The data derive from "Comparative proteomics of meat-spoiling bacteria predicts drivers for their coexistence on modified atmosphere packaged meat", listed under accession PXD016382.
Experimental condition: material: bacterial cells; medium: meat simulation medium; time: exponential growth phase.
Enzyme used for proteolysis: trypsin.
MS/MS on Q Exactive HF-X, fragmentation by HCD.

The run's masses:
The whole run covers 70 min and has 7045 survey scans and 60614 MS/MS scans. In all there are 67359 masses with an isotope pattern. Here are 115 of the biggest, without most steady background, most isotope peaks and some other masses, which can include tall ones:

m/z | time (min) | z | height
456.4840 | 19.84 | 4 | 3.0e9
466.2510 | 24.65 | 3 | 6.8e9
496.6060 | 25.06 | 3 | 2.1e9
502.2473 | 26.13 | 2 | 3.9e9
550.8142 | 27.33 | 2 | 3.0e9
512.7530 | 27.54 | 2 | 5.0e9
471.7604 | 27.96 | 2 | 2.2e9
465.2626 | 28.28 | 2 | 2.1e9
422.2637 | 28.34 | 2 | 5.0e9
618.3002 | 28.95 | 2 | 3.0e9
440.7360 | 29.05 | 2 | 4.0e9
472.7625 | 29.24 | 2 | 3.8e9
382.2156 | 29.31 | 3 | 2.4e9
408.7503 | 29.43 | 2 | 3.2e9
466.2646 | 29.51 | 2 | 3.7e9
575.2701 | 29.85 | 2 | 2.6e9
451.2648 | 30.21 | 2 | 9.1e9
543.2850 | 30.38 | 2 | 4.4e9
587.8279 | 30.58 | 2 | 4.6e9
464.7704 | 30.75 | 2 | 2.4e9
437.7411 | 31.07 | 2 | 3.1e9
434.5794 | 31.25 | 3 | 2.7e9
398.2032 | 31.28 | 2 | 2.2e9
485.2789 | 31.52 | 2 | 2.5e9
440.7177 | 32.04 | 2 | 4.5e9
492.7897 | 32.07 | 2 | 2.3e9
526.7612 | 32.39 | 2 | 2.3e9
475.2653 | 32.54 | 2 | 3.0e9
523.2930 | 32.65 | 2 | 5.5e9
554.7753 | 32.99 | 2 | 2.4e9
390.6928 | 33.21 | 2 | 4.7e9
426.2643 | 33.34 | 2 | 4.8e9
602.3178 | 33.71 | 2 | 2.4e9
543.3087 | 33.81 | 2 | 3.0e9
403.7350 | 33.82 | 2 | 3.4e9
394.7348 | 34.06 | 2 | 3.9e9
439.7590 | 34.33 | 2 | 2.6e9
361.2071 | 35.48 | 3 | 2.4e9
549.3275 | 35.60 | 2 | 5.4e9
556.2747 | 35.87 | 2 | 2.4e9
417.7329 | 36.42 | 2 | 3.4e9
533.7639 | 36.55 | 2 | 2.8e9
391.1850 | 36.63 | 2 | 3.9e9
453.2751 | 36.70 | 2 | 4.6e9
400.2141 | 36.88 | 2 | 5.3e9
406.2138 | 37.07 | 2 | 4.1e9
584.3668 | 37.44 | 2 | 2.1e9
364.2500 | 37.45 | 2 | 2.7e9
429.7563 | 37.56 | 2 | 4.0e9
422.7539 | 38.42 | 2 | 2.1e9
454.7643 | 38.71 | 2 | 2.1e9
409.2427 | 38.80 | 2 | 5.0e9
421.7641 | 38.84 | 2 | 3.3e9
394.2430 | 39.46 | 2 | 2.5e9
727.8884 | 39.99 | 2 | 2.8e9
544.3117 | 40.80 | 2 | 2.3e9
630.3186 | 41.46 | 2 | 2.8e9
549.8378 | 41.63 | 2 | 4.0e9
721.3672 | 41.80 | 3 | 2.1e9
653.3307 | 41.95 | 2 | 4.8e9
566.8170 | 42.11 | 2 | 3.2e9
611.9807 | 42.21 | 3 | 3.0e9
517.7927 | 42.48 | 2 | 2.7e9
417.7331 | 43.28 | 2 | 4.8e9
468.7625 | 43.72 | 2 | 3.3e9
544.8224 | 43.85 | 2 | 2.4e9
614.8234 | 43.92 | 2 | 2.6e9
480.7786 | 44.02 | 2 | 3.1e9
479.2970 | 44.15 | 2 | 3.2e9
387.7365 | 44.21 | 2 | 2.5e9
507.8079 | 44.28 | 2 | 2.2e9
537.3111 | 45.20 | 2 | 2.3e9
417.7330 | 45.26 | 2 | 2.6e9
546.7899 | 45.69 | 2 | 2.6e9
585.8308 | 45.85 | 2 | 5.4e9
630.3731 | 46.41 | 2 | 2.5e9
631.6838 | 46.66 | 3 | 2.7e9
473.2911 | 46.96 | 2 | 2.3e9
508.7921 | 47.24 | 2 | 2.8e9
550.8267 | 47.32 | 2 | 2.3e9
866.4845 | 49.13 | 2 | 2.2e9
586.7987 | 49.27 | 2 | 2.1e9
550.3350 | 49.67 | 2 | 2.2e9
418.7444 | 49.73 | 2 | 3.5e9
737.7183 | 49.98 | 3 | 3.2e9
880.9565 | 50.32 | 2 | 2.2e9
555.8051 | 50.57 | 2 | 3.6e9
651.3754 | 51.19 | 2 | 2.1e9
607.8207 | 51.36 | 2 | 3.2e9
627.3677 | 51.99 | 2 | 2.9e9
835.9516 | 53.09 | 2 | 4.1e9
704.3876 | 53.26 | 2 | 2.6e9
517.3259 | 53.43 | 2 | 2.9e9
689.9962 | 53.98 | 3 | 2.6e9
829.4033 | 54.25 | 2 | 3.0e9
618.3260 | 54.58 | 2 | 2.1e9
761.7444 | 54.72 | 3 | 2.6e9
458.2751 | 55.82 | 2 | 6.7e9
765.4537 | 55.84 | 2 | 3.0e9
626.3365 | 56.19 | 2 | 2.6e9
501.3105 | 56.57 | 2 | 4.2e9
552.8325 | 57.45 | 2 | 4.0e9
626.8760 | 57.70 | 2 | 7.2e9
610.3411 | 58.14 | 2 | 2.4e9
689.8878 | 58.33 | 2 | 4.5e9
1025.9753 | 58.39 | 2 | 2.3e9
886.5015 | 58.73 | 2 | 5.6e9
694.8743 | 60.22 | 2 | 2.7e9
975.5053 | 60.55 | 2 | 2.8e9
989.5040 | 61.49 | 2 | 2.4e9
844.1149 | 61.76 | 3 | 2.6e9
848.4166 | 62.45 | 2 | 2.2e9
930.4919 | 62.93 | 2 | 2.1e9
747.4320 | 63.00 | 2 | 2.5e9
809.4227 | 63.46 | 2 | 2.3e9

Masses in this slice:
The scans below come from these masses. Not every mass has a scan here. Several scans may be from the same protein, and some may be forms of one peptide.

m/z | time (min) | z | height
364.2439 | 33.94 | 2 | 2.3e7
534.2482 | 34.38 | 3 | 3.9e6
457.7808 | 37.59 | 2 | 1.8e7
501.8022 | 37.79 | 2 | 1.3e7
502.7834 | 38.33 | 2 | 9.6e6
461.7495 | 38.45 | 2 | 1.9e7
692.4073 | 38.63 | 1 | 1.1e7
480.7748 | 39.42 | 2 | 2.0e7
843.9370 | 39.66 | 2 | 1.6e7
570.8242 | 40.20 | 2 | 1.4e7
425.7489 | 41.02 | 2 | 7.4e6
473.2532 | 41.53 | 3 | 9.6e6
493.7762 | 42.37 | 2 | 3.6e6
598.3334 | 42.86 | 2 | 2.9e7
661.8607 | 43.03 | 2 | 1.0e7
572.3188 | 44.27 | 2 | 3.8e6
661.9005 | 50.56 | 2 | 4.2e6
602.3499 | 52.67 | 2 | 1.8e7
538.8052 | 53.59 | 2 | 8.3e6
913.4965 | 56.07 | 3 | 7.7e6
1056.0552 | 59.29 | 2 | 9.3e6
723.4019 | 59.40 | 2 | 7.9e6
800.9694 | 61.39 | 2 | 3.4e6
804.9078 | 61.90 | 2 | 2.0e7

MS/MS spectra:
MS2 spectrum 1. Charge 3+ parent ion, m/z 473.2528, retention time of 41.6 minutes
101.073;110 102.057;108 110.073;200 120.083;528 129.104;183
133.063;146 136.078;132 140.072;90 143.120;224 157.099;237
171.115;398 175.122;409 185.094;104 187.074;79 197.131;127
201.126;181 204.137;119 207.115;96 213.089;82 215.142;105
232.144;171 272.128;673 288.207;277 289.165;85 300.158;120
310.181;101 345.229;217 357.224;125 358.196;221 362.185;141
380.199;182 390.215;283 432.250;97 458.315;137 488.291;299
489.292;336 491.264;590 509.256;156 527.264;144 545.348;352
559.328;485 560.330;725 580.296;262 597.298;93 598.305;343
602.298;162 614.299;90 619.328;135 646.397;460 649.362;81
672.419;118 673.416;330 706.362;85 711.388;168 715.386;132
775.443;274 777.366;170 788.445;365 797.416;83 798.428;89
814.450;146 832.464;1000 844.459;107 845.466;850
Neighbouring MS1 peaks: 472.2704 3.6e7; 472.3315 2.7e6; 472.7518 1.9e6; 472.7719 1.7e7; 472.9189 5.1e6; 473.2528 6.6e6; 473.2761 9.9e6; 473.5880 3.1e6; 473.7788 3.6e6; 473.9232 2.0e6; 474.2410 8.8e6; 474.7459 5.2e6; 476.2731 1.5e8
Identified fragments: y1 +R (175.122); y2 +N (289.165); y3 +T (390.215); y4 +T (491.264); y5 +Q (619.328); y6 +S (706.362); b3 +EIH (380.199); b4 +F (527.264); b5 +A (598.305); b6 +L (711.388); b7 +S (798.428); y5-NH3 (602.298); b3-H2O (362.185); b4-H2O (509.256); b5-H2O (580.296); a1 (102.057); a2 (215.142); immonium Q (101.073); immonium H (110.073); immonium F (120.083)
First choice: EIHFALSQTTNR as its M+1 isotope (99%)
Source protein: histidine kinase (C122C_0997, A0A9Q3SYC8)

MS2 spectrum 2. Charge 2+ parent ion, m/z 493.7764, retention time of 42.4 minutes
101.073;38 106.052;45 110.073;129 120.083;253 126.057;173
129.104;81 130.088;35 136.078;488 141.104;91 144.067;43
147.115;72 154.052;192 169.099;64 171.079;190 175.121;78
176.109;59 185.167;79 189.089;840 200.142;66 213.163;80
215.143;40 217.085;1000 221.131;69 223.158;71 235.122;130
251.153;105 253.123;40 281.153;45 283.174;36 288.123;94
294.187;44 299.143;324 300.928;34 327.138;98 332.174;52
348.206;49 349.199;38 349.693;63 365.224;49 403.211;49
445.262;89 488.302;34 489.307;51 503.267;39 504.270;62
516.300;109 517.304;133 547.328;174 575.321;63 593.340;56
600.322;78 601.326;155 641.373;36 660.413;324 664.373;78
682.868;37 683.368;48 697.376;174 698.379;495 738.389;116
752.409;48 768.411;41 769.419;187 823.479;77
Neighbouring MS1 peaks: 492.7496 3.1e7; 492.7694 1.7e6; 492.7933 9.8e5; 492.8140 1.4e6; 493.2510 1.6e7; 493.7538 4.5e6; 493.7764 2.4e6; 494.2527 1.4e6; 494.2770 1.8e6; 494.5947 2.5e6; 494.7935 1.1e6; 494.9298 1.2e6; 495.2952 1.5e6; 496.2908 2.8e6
Identified fragments: y1 +R (175.121); y5 (547.328); y6 +L (660.413); y7 +Y (823.479); b2 +YY (327.138); a2 (299.143); immonium Y (136.078)
First choice: YYLSTIAR (95%)
Source protein: Uncharacterized protein (KIJ12_01985, A0A9Q3XST1)

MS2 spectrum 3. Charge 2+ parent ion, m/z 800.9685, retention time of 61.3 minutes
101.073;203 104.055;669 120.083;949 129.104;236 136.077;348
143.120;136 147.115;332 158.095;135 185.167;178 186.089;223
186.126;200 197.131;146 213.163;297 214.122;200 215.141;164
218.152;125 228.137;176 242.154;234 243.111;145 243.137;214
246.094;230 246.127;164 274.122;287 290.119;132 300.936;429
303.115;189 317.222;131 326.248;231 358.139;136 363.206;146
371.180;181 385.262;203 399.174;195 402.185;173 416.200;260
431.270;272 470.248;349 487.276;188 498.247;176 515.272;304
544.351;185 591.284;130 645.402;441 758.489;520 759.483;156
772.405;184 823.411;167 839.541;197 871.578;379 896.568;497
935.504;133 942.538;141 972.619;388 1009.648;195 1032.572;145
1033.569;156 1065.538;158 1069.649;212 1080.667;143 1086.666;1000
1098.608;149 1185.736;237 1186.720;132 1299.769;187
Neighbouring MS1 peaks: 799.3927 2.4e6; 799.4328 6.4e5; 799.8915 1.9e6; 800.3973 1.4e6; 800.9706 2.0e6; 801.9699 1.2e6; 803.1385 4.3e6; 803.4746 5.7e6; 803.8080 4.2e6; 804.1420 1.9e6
Identified fragments: y1 +K (147.115); y3 +GL (317.222); y4 +N (431.270); y5 +L (544.351); y6 +T (645.402); y7 +L (758.489); y8 +L (871.578); y9 +T (972.619); y10 +N (1086.666); y11 +V (1185.736); y12 +N (1299.769); b4 (416.200); b5 +V (515.272); y1-H2O (129.104); y10-NH3 (1069.649); b4-NH3 (399.174); b5-NH3 (498.247); a2 (143.120); a5 (487.276); internal-GMN (303.115); internal-GMNV (402.185); immonium M (104.055)
First choice: LGMNVNTLLTLNGLK (99%)
Source protein: Peptidoglycan hydrolase (C122C_0665, A0ABM9V161)

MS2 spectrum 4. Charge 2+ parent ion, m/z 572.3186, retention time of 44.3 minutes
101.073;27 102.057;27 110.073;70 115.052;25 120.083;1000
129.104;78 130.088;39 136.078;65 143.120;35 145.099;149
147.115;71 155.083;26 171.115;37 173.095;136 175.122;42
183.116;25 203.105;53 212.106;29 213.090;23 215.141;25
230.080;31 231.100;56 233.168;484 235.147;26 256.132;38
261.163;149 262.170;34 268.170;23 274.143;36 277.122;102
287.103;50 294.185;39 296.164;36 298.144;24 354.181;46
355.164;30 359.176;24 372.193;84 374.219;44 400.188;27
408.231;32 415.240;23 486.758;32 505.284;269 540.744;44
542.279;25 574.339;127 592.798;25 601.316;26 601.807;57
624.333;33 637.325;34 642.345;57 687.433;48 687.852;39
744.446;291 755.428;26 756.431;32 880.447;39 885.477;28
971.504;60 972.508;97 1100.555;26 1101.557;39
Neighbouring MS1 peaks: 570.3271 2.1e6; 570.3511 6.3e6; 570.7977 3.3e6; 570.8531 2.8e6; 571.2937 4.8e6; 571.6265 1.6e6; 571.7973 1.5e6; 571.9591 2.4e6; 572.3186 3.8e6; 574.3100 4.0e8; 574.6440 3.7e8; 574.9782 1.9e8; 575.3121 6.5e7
Identified fragments: y1 +R (175.122); y3 +AQ (374.219); y5 +SI (574.339); y7 +GL (744.446); b2 +GG (115.052); b3 +N(+0.98) (230.080); b4 +G (287.103); b5 +L (400.188); a5 (372.193); immonium Q (101.073)
First choice: GGN(+0.98)GLGLSIAQR (85%); something unlisted (15%)
Source protein: histidine kinase (C122C_0997, A0A9Q3SYC8)

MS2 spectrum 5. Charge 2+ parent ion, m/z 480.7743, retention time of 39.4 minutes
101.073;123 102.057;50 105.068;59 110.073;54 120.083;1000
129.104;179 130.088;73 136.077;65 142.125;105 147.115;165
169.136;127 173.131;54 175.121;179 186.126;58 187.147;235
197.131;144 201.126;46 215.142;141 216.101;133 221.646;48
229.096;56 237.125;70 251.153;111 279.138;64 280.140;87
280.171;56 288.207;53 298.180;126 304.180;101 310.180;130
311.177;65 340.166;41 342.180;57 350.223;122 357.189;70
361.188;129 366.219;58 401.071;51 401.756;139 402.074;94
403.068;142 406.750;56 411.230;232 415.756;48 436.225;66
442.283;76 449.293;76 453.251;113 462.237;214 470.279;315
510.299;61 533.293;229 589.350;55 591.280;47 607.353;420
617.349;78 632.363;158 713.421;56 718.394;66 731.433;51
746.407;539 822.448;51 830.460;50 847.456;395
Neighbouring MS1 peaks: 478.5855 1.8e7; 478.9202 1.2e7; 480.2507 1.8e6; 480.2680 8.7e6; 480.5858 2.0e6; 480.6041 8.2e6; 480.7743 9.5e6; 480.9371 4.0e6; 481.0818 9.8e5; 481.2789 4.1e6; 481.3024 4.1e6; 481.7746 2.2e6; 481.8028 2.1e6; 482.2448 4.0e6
Identified fragments: y1 +R (175.121); y2 +I (288.207); y4 +NM (533.293); y5 +V (632.363); y6 +N (746.407); y7 +T (847.456); b2 +IT (215.142); b2-H2O (197.131); b3-H2O (311.177); b4-NH3 (411.230); a2 (187.147)
First choice: ITNVNMIR (50%); ITNVNMLR (50%)
Leucine and isoleucine cannot be told apart here.
Source protein: Peptidoglycan hydrolase (C122C_0665, A0ABM9V161)
Probable second peptide in the scan: IHVVLGNDETGER, 3+, precursor 480.26. Ions: b2 (251.153); b3 (350.223); y3 (361.188); b4 (449.293); y4 (462.237); y5 (591.280)

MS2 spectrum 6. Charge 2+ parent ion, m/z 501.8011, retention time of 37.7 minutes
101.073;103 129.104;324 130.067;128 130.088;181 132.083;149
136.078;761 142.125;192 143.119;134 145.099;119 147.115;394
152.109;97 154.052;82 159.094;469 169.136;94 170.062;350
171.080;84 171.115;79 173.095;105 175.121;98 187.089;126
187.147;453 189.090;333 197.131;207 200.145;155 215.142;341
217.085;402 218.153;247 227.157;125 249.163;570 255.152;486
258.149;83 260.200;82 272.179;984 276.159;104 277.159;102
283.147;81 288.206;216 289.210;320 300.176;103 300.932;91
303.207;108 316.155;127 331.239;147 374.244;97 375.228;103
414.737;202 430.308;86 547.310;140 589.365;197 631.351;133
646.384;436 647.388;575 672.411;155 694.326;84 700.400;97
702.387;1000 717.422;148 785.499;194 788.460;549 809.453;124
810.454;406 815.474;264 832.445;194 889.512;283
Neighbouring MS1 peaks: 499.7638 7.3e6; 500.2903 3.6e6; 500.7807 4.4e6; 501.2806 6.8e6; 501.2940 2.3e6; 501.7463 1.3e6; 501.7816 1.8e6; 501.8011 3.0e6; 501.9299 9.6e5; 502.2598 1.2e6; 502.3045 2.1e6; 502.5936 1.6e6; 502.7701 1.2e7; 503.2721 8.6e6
Identified fragments: y1 +K (147.115); y2 +L (260.200); y3 +D (375.228); y5 +IT (589.365); y6 +Q (717.422); y7 +A (788.460); y8 +T (889.512); b2 +LT (215.142); y1-H2O (129.104); y1-NH3 (130.088); y6-NH3 (700.400); b2-H2O (197.131); a2 (187.147); immonium Q (101.073)
First choice: LTAQITDLK (50%); LTAQTLVEK (40%)
More than one peptide fits the precursor and some of the fragments.
Probable second peptide in the scan: SELNQVIAK, 2+, precursor 501.29. Ions: b2 (217.085); y2 (218.153); y3 (331.239); y4 (430.308); y6 (672.411); y7 (785.499)

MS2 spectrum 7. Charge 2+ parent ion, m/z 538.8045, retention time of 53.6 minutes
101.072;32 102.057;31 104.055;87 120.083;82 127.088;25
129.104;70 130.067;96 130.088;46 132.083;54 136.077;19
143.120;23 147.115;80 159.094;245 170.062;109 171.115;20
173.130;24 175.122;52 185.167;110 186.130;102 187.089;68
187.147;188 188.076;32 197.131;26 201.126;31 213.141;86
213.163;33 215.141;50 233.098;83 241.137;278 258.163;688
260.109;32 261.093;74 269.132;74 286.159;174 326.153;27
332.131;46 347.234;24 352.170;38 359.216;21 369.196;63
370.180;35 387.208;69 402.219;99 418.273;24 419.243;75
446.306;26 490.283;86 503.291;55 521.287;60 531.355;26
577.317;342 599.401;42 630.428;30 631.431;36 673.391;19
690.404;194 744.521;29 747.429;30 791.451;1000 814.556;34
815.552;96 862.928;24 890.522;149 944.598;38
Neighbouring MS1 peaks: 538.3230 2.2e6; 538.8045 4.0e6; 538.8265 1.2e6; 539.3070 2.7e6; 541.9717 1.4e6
Identified fragments: y1 +R (175.122); y3 +PF (419.243); y4 +A (490.283); y5 +S (577.317); y6 +I (690.404); y7 +T (791.451); y8 +V (890.522); b2 +WV (286.159); b3 +T (387.208); y3-NH3 (402.219); b3-H2O (369.196); a2 (258.163); a3 (359.216); internal-VT-CO (173.130); internal-TI-CO (187.147); internal-TI-H2O (197.131); internal-VT (201.126); internal-TI (215.141); immonium F (120.083); immonium W (159.094)
First choice: WVTISAPFR (99%)
Source protein: Peptidoglycan hydrolase (C122C_0665, A0ABM9V161)
Probable second peptide in the scan: MEALVLTGIK, 2+, precursor 537.82. Ions: y1 (147.115); b2 (261.093); b3 (332.131); y4 (418.273); y5 (531.355); y6 (630.428)

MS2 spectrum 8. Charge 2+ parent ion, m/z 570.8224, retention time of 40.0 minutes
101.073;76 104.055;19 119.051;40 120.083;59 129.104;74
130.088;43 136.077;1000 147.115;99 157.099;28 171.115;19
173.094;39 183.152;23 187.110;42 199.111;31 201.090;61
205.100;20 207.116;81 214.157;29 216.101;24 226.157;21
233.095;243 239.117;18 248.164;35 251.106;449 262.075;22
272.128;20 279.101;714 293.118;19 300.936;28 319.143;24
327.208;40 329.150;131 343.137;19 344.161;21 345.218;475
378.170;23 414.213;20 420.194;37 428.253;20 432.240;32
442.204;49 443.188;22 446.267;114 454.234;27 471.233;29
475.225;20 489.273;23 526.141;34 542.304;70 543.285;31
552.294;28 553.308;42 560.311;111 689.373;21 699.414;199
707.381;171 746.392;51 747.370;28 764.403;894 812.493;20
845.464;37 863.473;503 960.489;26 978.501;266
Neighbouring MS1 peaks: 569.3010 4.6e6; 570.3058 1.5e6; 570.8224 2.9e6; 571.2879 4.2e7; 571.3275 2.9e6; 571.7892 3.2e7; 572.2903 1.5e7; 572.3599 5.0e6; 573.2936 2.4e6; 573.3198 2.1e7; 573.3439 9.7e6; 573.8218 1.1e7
Identified fragments: y1 +K (147.115); y4 +ENV (489.273); y6 +PI (699.414); y7 +I (812.493); b2 +AE (201.090); b3 +Q (329.150); y1-H2O (129.104); y1-NH3 (130.088); a2 (173.094); immonium Q (101.073)
First choice: AEQIPIENVK (90%)
Source protein: histidine kinase (C122C_0997, A0A9Q3SYC8)
Probable second peptide in the scan: YDVGFNTPTK, 2+, precursor 571.29. Ions: y2 (248.164); b2 (279.101); y3 (345.218); b3 (378.170); y4 (446.267); y5 (560.311); y6 (707.381); y7 (764.403); y8 (863.473); y9 (978.501)

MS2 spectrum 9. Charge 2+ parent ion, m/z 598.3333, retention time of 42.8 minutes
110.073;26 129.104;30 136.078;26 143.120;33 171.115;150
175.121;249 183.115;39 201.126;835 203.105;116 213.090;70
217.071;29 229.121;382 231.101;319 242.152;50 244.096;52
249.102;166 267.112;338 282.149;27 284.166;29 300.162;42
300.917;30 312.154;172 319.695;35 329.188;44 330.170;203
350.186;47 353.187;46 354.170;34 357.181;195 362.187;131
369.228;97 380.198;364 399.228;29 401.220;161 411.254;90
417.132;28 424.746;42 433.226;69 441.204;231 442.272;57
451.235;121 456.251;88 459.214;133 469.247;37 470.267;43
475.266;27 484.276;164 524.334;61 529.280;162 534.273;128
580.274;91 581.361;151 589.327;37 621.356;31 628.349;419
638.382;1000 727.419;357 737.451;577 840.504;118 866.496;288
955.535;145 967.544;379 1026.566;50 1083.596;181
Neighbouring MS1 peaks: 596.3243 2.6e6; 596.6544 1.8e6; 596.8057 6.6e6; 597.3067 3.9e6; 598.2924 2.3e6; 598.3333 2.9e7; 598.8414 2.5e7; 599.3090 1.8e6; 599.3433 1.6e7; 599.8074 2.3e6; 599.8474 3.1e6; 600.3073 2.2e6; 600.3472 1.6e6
Identified fragments: y1 +R (175.121); y3 +VH (411.254); y4 +L (524.334); y5 +G (581.361); y6 +G (638.382); y6 2+ (319.695); y7 +V (737.451); y7 2+ (369.228); y8 +E (866.496); y9 +T (967.544); y9 2+ (484.276); b2 +DI (229.121); b3 +T (330.170); b4 +E (459.214); y6-NH3 (621.356); y8-H2O 2+ (424.746); y9-H2O 2+ (475.266); b4-H2O (441.204); a2 (201.126); parent-H2O 2+ (589.327); internal-GL-CO (143.120); internal-GL (171.115); internal-TE-CO (203.105); internal-TE-H2O (213.090); internal-TE (231.101); immonium H (110.073)
First choice: DITEVGGLVHR (99%)
Source protein: histidine kinase (C122C_0997, A0A9Q3SYC8)

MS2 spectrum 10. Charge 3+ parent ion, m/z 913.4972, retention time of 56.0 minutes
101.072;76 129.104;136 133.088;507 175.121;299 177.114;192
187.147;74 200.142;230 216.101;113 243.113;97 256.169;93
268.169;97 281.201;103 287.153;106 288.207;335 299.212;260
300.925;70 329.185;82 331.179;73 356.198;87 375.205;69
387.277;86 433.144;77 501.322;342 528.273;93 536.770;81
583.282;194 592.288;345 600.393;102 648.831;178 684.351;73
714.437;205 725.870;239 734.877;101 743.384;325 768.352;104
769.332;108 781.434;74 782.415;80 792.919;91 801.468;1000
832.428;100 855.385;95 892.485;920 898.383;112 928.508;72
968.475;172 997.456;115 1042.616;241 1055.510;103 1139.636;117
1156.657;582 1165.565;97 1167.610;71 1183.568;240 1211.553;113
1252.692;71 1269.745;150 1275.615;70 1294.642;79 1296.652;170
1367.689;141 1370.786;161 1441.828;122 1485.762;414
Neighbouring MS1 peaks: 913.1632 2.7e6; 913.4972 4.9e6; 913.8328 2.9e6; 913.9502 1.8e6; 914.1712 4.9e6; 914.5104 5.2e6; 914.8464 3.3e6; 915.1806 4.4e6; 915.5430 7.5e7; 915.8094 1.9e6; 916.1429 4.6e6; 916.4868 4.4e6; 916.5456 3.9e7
Identified fragments: y1 +R (175.121); y2 +L (288.207); y3 +V (387.277); y4 +N (501.322); y5 +V (600.393); y6 +N (714.437); y7 +S (801.468); y9 +QI (1042.616); y10 +N (1156.657); y11 +L (1269.745); y12 +T (1370.786); y13 +A (1441.828); b7 (768.352); b8 +S (855.385); b9 +L (968.475); b10 +S (1055.510); b11 +Q (1183.568); b11 2+ (592.288); b12 +I (1296.652); b12 2+ (648.831); b13 +A (1367.689); b13 2+ (684.351); b14 2+ +T (734.877); y10-NH3 (1139.636); b11-H2O (1165.565); b11-H2O 2+ (583.282); b14-H2O 2+ (725.870); b15-H2O 2+ (782.415); internal-SQ (216.101); internal-NQ (243.113); internal-LSQ (329.185); internal-LNQ (356.198); immonium Q (101.072)
First choice: IASNHNMSLSQIATLNQISNVNVLR as its M+1 isotope (99%)
Source protein: Peptidoglycan hydrolase (C122C_0665, A0ABM9V161)

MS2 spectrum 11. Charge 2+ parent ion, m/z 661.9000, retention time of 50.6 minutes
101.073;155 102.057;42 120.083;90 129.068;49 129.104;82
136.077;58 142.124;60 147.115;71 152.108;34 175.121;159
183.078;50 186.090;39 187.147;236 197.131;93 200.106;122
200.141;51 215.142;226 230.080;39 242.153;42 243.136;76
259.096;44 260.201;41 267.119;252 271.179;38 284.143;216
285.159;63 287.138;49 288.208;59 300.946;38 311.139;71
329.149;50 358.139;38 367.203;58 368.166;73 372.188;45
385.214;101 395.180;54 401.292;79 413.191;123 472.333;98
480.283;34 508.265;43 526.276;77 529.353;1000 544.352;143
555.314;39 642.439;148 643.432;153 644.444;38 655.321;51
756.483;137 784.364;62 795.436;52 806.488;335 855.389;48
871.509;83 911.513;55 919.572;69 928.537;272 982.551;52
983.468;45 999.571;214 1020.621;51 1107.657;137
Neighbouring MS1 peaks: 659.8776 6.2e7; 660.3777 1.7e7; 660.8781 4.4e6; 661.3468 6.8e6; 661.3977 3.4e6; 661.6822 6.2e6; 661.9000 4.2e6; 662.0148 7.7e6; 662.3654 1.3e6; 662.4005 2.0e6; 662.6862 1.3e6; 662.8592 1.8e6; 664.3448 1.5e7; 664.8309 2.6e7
Identified fragments: y1 +K (147.115); y2 +L (260.201); y5 +GQV (544.352); y7 +YV (806.488); y8 +I (919.572); y9 +T (1020.621); y10 +S (1107.657); b2 +LT (215.142); y1-H2O (129.104); b2-H2O (197.131); b4-H2O (385.214); a2 (187.147); internal-VGQ (285.159); immonium Q (101.073); immonium Y (136.077)
First choice: LTSTIYVGQVLK as its M+1 isotope (99%)
Source protein: Peptidoglycan hydrolase (C122C_0665, A0ABM9V161)

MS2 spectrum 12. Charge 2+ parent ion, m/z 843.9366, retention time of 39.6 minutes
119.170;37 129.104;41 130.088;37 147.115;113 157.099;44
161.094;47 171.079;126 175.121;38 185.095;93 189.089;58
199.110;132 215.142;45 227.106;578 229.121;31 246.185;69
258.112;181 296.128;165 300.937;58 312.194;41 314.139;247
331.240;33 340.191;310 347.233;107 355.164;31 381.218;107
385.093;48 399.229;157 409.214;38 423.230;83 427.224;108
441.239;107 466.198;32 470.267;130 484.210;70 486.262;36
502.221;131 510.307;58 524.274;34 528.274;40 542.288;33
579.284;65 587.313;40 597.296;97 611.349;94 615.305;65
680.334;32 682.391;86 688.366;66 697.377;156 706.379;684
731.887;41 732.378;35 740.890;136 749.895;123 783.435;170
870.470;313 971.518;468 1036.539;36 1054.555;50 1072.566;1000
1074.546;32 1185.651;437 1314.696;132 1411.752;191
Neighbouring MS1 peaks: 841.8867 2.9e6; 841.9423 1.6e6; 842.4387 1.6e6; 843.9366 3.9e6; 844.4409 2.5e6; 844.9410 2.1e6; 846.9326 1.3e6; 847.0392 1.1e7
Identified fragments: y1 +K (147.115); y2 +V (246.185); y3 +T (347.233); y5 +TY (611.349); y6 +A (682.391); y7 +T (783.435); y8 +S (870.470); y9 +T (971.518); y9 2+ (486.262); y10 +T (1072.566); y11 +I (1185.651); y12 +E (1314.696); y13 +P (1411.752); y13 2+ (706.379); y14 2+ +S (749.895); b2 +TS (189.089); b5 +SPE (502.221); b6 +I (615.305); y1-H2O (129.104); y1-NH3 (130.088); y8-NH3 2+ (427.224); y10-H2O (1054.555); y10-NH3 2+ (528.274); y13-H2O 2+ (697.377); y14-H2O 2+ (740.890); b2-H2O (171.079); b3-H2O (258.112); b4-H2O (355.164); b5-H2O (484.210); b6-H2O (597.296); a2 (161.094); a6 (587.313); internal-SP-CO (157.099); internal-SP (185.095); internal-PE-CO (199.110); internal-IT (215.142); internal-PE (227.106); internal-SPE-H2O (296.128); internal-SPE (314.139); internal-PEI (340.191); internal-PEIT (441.239); internal-PEITT (542.288)
First choice: TSSPEITTSTATYTVK (99%)
Source protein: Peptidoglycan hydrolase (C122C_0665, A0ABM9V161)

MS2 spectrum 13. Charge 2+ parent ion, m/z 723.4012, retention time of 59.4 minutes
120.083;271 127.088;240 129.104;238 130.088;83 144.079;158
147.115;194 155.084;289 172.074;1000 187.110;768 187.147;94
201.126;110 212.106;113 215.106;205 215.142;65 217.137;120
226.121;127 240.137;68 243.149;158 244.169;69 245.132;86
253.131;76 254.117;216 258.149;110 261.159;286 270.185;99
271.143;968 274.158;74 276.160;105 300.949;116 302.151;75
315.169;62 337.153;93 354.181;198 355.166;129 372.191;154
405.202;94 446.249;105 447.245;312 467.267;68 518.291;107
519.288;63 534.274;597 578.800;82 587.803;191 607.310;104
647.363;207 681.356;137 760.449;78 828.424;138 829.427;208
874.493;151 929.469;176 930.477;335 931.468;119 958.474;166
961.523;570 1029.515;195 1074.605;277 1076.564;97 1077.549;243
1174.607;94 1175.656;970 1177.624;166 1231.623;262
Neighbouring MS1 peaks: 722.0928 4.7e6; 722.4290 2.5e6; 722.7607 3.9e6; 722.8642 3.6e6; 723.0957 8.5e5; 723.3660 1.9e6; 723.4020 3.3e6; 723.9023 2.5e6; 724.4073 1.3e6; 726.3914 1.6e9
Identified fragments: y1 +K (147.115); y2 +N (261.159); y3 +W (447.245); y4 +S (534.274); y5 +L (647.363); y6 +L (760.449); y7 +N (874.493); y8 +S (961.523); y9 +L (1074.605); y10 +T (1175.656); b2 +NG (172.074); b3 +V (271.143); b4 +T (372.191); y1-H2O (129.104); y1-NH3 (130.088); b3-H2O (253.131); b3-NH3 (254.117); b4-H2O (354.181); b4-NH3 (355.166); b5-H2O (467.267); a2 (144.079); a3 (243.149); internal-TL-CO (187.147); internal-VT (201.126); internal-TL (215.142); internal-GVT-H2O (240.137); internal-GVT (258.149); internal-LSN (315.169)
First choice: NGVTLSNLLSWNK (99%)
Source protein: Peptidoglycan hydrolase (C122C_0665, A0ABM9V161)

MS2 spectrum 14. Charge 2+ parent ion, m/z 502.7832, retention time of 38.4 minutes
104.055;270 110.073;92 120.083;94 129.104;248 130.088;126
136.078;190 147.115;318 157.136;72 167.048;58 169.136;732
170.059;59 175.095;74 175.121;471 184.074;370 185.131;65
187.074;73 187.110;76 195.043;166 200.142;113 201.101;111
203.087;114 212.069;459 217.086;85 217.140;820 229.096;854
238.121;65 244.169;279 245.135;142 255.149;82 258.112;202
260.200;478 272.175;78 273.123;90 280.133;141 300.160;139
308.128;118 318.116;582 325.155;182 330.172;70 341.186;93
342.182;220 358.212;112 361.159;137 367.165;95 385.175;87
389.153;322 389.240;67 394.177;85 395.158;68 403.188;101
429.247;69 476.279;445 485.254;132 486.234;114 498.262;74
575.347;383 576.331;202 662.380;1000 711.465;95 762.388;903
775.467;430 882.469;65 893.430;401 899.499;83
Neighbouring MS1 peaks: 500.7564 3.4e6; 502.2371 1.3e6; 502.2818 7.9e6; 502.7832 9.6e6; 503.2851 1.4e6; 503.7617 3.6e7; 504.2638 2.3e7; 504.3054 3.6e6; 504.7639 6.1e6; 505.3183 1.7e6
Identified fragments: y1 +K (147.115); y2 +I (260.200); y4 +SE (476.279); y5 +V (575.347); y6 +S (662.380); y7 +L (775.467); b2 +NN (229.096); b3 +L (342.182); y1-H2O (129.104); y1-NH3 (130.088); b2-NH3 (212.069); b3-NH3 (325.155); a2 (201.101); internal-SEI (330.172); internal-SVSE (403.188)
First choice: NNLSVSEIK as its M+1 isotope (50%); NNLSVSELK as its M+1 isotope (50%)
Leucine and isoleucine cannot be told apart here.
Source protein: Peptidoglycan hydrolase (C122C_0665, A0ABM9V161)

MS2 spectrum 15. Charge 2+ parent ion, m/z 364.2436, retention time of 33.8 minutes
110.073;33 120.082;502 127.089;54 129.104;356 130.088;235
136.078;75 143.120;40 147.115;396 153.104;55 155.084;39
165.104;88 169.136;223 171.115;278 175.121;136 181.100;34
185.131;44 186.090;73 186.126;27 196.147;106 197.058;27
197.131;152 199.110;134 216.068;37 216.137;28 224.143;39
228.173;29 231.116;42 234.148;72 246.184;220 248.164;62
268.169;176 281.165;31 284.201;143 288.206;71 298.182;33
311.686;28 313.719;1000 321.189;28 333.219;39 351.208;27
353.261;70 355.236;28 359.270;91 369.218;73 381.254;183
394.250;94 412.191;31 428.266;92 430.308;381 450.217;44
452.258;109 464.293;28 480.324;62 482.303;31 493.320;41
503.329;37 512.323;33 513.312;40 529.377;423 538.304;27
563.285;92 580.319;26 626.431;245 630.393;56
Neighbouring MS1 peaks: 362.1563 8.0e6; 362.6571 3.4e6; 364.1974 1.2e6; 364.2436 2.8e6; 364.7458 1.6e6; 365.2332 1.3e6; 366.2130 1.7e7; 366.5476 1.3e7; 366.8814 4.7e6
Identified fragments: y1 +K (147.115); y2 +V (246.184); y3 +I (359.270); y4 +A (430.308); y5 +V (529.377); y6 +P (626.431); y6 2+ (313.719); b2 +TP (199.110); b3 +V (298.182); b4 +A (369.218); b5 +I (482.303); y1-H2O (129.104); y1-NH3 (130.088); y2-H2O (228.173); b2-H2O (181.100); b4-H2O (351.208); b5-H2O (464.293); a2 (171.115); parent-H2O 2+ (355.236); internal-PV-CO (169.136); internal-AI (185.131); internal-PV (197.131); internal-PVA (268.169); internal-VAI (284.201); internal-PVAI (381.254); internal-PVAIV (480.324)
First choice: TPVAIVK (99%)
Source protein: histidine kinase (C122C_0997, A0A9Q3SYC8)

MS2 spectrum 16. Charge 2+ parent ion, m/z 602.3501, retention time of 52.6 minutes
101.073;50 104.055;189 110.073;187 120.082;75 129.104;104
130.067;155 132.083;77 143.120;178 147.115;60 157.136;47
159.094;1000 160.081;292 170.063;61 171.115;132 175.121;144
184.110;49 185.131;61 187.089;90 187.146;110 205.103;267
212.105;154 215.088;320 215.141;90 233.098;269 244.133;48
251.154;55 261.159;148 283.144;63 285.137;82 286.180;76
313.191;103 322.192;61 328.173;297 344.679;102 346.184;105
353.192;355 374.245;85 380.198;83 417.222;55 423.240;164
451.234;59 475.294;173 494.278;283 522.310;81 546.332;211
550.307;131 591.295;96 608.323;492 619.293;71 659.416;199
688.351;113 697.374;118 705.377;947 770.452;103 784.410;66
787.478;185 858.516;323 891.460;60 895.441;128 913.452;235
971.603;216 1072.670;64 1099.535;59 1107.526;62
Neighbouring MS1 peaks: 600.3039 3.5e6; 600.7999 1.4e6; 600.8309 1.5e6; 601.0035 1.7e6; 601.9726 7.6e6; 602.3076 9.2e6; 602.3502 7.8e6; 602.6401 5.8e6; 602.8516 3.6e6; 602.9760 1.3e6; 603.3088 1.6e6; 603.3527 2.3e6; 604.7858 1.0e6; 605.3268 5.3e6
Identified fragments: y1 +K (147.115); y2 +N (261.159); y3 +L (374.245); y4 +T (475.294); y5 +A (546.332); y6 +L (659.416); y7 +Q (787.478); y8 +A (858.516); y9 +L (971.603); b2 +MT (233.098); b3 +L (346.184); b4 +A (417.222); y1-H2O (129.104); y2-NH3 (244.133); y7-NH3 (770.452); b2-H2O (215.088); b3-H2O (328.173); a2 (205.103); internal-TLA (286.180); internal-LAQ (313.191); immonium Q (101.073); immonium M (104.055)
First choice: MTLAQLATLNK (99%)
Source protein: Peptidoglycan hydrolase (C122C_0665, A0ABM9V161)
Probable second peptide in the scan: VAELHFSEWPNATFR, 3+, precursor 601.97. Ions: b2 (171.115); y1 (175.121); y2 (322.192); y3 (423.240); y4 (494.278); b5 (550.307); y5 (608.323); b6 (697.374); y6 (705.377); b7 (784.410); y7 (891.460); b8 (913.452); b9 (1099.535)

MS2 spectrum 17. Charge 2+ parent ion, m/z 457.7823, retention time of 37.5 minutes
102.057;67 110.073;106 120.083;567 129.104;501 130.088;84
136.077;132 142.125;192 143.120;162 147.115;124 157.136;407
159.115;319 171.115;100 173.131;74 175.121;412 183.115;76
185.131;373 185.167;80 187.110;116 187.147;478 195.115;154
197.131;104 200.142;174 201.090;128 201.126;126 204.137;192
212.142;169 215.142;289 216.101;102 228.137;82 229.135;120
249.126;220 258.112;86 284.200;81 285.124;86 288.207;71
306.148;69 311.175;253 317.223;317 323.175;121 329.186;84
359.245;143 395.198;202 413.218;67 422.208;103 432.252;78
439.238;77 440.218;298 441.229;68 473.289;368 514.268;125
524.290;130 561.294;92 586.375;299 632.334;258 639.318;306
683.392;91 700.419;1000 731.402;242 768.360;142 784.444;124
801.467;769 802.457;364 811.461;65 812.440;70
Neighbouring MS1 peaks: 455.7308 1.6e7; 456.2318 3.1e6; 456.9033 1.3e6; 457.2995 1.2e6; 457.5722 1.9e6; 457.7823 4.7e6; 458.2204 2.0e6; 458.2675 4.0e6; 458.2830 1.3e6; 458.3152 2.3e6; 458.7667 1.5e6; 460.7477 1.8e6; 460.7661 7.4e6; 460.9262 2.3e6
Identified fragments: y1 +R (175.121); y2 +I (288.207); y3 +A (359.245); y4 +N (473.289); y5 +L (586.375); y6 +N (700.419); y7 +T (801.467); b2 +IT (215.142); b3 +N (329.186); y6-NH3 (683.392); y7-NH3 (784.444); b2-H2O (197.131); b3-H2O (311.175); a2 (187.147); internal-NLNA (413.218)
First choice: ITNLNAIR (99%)
Source protein: Peptidoglycan hydrolase (C122C_0665, A0ABM9V161)

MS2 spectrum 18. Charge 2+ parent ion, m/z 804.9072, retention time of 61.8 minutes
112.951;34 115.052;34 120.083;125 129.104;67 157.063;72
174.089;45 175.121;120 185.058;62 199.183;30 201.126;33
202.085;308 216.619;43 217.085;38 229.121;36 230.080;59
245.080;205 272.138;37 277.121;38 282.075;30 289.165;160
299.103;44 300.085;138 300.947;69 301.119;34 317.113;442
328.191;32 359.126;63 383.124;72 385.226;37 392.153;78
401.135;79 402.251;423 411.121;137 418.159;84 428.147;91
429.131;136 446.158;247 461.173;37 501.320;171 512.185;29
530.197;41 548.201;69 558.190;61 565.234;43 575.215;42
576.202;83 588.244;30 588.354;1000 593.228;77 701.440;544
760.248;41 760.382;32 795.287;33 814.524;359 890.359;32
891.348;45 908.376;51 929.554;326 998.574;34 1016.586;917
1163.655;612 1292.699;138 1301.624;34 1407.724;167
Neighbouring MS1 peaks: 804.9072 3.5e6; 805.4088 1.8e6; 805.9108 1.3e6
Identified fragments: y1 +R (175.121); y2 +N (289.165); y3 +L (402.251); y4 +V (501.320); y5 +S (588.354); y6 +I (701.440); y7 +L (814.524); y8 +D (929.554); y9 +S (1016.586); y10 +F (1163.655); y11 +E (1292.699); y12 +D (1407.724); b2 +SN (202.085); b3 +D (317.113); b4 +E (446.158); b5 +F (593.228); b7 +SD (795.287); b8 +L (908.376); y2-NH3 (272.138); y3-NH3 (385.226); y9-H2O (998.574); b2-NH3 (185.058); b3-H2O (299.103); b3-NH3 (300.085); b4-H2O (428.147); b4-NH3 (429.131); b5-H2O (575.215); b5-NH3 (576.202); b8-H2O (890.359); b8-NH3 (891.348); a2 (174.089); a5 (565.234); internal-IS (201.126); internal-DE-CO (217.085); internal-DL (229.121); internal-ND (230.080); internal-DE (245.080); internal-EF (277.121); internal-NDE (359.126); internal-DEF (392.153); immonium F (120.083)
First choice: SNDEFSDLISVLNR (99%)
Source protein: histidine kinase (C122C_0997, A0A9Q3SYC8)

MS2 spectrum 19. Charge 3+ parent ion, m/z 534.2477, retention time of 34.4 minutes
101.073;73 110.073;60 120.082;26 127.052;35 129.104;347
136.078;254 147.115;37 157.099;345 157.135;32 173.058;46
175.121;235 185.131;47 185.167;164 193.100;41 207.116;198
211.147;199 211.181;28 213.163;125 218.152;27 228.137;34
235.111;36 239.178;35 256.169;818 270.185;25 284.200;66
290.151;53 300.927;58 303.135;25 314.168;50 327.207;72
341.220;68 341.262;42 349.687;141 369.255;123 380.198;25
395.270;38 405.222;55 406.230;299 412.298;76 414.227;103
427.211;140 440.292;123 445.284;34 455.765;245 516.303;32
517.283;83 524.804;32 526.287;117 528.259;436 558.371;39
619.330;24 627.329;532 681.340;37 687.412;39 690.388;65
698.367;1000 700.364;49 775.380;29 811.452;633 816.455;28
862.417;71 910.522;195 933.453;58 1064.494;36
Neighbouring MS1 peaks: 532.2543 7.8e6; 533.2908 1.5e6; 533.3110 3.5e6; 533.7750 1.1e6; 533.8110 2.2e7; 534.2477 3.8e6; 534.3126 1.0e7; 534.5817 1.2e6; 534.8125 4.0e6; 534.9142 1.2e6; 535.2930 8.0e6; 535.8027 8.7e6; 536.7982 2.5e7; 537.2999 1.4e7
Identified fragments: y1 +K (147.115); y6 (775.380); y7 +S (862.417); y8 +A (933.453); y9 +M (1064.494); b2 +AY (235.111); y1-H2O (129.104); a2 (207.116); immonium Q (101.073); immonium H (110.073); immonium F (120.082); immonium Y (136.078)
First choice: AYSSQMASFQDHTK (90%)
Source protein: Peptidoglycan hydrolase (C122C_0665, A0ABM9V161)
Probable second peptide in the scan: GVVLAVTHDR, 2+, precursor 533.81. Ions: b2 (157.099); y1 (175.121); b3 (256.169); y2 (290.151); b4 (369.255); y3 (427.211); b5 (440.292); y4 (528.259); y5 (627.329); y6 (698.367); y7 (811.452); y8 (910.522)

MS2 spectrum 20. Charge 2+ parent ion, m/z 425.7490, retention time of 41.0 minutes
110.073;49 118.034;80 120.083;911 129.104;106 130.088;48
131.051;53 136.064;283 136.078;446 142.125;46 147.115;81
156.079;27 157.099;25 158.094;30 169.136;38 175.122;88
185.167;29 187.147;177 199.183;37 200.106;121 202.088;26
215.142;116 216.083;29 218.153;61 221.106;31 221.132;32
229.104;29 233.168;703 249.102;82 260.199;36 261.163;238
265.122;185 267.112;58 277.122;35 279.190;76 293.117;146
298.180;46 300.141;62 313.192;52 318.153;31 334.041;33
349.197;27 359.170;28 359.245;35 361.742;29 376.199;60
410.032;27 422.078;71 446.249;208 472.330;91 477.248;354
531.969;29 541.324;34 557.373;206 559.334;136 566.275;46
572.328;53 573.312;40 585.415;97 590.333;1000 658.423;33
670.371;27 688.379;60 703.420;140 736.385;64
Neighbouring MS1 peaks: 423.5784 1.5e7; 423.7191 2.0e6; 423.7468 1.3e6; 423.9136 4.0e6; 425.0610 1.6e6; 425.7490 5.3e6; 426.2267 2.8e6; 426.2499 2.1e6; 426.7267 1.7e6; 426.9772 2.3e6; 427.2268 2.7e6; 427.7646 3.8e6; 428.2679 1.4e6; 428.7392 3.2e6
Identified fragments: y1 +R (175.122); y3 +NS (376.199); y4 +T (477.248); y5 +L (590.333); y6 +L (703.420); b2 +FL (261.163); y1-NH3 (158.094); y3-NH3 (359.170); y5-H2O (572.328); y5-NH3 (573.312); a2 (233.168); internal-LT-CO (187.147); internal-LT (215.142); immonium F (120.083)
First choice: FLLTNSR (95%)
Source protein: Peptidoglycan hydrolase (C122C_0665, A0ABM9V161)
Probable second peptide in the scan: YELPMAK, 2+, precursor 426.23. Ions: y1 (147.115); y2 (218.153); b2 (293.117); y3 (349.197); y4 (446.249); y5 (559.334); y6 (688.379)

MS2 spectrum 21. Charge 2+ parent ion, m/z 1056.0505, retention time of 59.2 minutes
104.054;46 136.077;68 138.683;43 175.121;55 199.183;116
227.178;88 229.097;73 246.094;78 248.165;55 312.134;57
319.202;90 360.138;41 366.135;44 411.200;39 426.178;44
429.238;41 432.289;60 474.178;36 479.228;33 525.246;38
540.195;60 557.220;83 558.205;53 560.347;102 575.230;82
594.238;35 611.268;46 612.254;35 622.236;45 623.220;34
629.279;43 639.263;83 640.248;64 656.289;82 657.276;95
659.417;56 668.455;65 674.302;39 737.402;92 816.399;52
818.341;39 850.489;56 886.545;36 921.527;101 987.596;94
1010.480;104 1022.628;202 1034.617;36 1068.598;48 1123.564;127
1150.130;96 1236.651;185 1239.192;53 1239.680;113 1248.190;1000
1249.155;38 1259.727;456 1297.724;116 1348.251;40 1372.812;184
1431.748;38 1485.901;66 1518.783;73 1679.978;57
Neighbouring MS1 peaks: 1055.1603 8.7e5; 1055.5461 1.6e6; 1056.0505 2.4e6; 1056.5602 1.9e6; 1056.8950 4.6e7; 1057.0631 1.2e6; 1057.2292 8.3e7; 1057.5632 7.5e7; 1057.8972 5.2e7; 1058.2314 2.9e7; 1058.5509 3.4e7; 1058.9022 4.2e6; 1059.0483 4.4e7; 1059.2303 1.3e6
Identified fragments: y2 +TK (248.165); y3 +A (319.202); y4 +L (432.289); y5 +Q (560.347); y6 +V (659.417); y8 +NL (886.545); y9 +T (987.596); y13 (1431.748); y14 +S (1518.783); b2 +IL (227.178); b4 +SD (429.238); a2 (199.183); immonium Y (136.077)
First choice: ILSDYSDDDVTNLVQLATK as its M+1 isotope (99%)
Source protein: Transcriptional regulator, MarR family (C122C_0017, A0ABM9V5H5)

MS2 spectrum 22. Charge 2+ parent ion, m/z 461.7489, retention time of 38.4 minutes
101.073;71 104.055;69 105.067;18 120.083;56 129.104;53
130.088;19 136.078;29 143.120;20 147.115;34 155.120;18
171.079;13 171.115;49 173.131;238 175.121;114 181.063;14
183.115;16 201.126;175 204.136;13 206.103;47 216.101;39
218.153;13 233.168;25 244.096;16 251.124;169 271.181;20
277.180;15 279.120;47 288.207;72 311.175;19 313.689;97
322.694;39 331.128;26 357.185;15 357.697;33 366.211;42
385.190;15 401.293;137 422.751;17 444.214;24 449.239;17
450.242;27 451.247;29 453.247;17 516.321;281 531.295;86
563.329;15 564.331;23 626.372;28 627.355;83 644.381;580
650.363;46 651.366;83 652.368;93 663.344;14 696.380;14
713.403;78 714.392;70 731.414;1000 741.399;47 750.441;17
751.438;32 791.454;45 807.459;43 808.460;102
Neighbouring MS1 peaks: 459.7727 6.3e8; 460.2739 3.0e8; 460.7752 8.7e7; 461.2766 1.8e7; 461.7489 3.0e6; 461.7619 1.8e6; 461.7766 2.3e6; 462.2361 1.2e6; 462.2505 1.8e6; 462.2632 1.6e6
Identified fragments: y1 +R (175.121); y4 +LID (516.321); y5 +Q (644.381); y5 2+ (322.694); y6 +F (791.454); b2 +MF (279.120); y5-H2O (626.372); y5-NH3 (627.355); y5-H2O 2+ (313.689); a2 (251.124); immonium Q (101.073); immonium M (104.055); immonium F (120.083)
First choice: MFQLIDR (60%); something unlisted (40%)
Source protein: Uncharacterized protein (CNY62_03820, A0A291BWP3, Brochothrix thermosphacta), if the peptide is right

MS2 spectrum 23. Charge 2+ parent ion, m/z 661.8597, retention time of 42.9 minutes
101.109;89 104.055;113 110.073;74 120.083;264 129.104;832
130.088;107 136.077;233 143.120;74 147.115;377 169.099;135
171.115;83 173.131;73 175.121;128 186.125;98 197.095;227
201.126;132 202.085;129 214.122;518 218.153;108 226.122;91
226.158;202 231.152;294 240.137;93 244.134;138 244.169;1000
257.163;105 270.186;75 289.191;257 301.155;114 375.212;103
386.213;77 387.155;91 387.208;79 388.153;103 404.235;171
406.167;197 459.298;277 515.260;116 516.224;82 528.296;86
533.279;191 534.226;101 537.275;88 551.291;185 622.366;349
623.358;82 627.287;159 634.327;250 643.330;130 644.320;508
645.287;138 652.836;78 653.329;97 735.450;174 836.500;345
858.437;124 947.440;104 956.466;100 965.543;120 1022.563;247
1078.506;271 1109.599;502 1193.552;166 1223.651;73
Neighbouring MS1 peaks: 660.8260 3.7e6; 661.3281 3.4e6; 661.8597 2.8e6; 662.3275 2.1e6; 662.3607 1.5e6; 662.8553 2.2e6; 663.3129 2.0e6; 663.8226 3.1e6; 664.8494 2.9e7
Identified fragments: y1 +K (147.115); y2 +A (218.153); y3 +A (289.191); y5 +GI (459.298); y6 +Y (622.366); y7 +L (735.450); y8 +T (836.500); y9 +E (965.543); y10 +G (1022.563); y11 +S (1109.599); y12 +N (1223.651); b2 +VN (214.122); b3 +S (301.155); y1-H2O (129.104); y1-NH3 (130.088); y2-NH3 (201.126); b2-NH3 (197.095); a2 (186.125); internal-NSGE (388.153); immonium K (101.109); immonium Y (136.077)
First choice: VNSGETLYGIAAK (99%)
Source protein: Peptidoglycan hydrolase (C122C_0665, A0ABM9V161)

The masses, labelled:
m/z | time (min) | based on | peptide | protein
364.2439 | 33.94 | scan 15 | TPVAIVK | histidine kinase (A0A9Q3SYC8)
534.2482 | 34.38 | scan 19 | AYSSQMASFQDHTK | Peptidoglycan hydrolase (A0ABM9V161)
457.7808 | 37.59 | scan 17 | ITNLNAIR | Peptidoglycan hydrolase (A0ABM9V161)
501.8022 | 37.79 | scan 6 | LTAQITDLK (only a guess) | -
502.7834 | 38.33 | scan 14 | NNLSVSEIK as its M+1 isotope (I or L uncertain) | Peptidoglycan hydrolase (A0ABM9V161)
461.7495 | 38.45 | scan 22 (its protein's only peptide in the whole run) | MFQLIDR (uncertain) | Uncharacterized protein (A0A291BWP3), if the peptide is right (rests on one peptide)
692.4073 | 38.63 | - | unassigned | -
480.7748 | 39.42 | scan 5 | ITNVNMIR (I or L uncertain) | Peptidoglycan hydrolase (A0ABM9V161)
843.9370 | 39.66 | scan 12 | TSSPEITTSTATYTVK | Peptidoglycan hydrolase (A0ABM9V161)
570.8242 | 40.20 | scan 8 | AEQIPIENVK | histidine kinase (A0A9Q3SYC8)
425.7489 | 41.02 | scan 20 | FLLTNSR | Peptidoglycan hydrolase (A0ABM9V161)
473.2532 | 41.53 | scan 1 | EIHFALSQTTNR as its M+1 isotope | histidine kinase (A0A9Q3SYC8)
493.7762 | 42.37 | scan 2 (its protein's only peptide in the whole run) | YYLSTIAR | Uncharacterized protein (A0A9Q3XST1) (rests on one peptide)
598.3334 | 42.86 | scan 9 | DITEVGGLVHR | histidine kinase (A0A9Q3SYC8)
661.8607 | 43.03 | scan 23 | VNSGETLYGIAAK | Peptidoglycan hydrolase (A0ABM9V161)
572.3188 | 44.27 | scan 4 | GGN(+0.98)GLGLSIAQR | histidine kinase (A0A9Q3SYC8)
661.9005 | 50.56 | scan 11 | LTSTIYVGQVLK as its M+1 isotope | Peptidoglycan hydrolase (A0ABM9V161)
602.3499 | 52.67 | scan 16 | MTLAQLATLNK | Peptidoglycan hydrolase (A0ABM9V161)
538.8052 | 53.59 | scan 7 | WVTISAPFR | Peptidoglycan hydrolase (A0ABM9V161)
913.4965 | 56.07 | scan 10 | IASNHNMSLSQIATLNQISNVNVLR as its M+1 isotope | Peptidoglycan hydrolase (A0ABM9V161)
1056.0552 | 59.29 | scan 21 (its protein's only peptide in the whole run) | ILSDYSDDDVTNLVQLATK as its M+1 isotope | Transcriptional regulator, MarR family (A0ABM9V5H5) (rests on one peptide)
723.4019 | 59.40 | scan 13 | NGVTLSNLLSWNK | Peptidoglycan hydrolase (A0ABM9V161)
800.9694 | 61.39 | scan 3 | LGMNVNTLLTLNGLK | Peptidoglycan hydrolase (A0ABM9V161)
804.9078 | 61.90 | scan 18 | SNDEFSDLISVLNR | histidine kinase (A0A9Q3SYC8)

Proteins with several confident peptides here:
- Scans 1, 4, 8, 9, 15 and 18: 6 peptides of histidine kinase (C122C_0997, A0A9Q3SYC8). These scans cover residues 110-123, 148-154, 198-218, 271-282 and 318-329 of its 368 residues.
- Scans 3, 5, 7, 10, 11, 12, 13, 14, 16, 17, 19, 20 and 23: 13 peptides of Peptidoglycan hydrolase (C122C_0665, A0ABM9V161). These scans cover residues 43-51, 102-126, 147-162, 176-194, 254-261, 308-320, 364-403 and 510-539 of its 586 residues.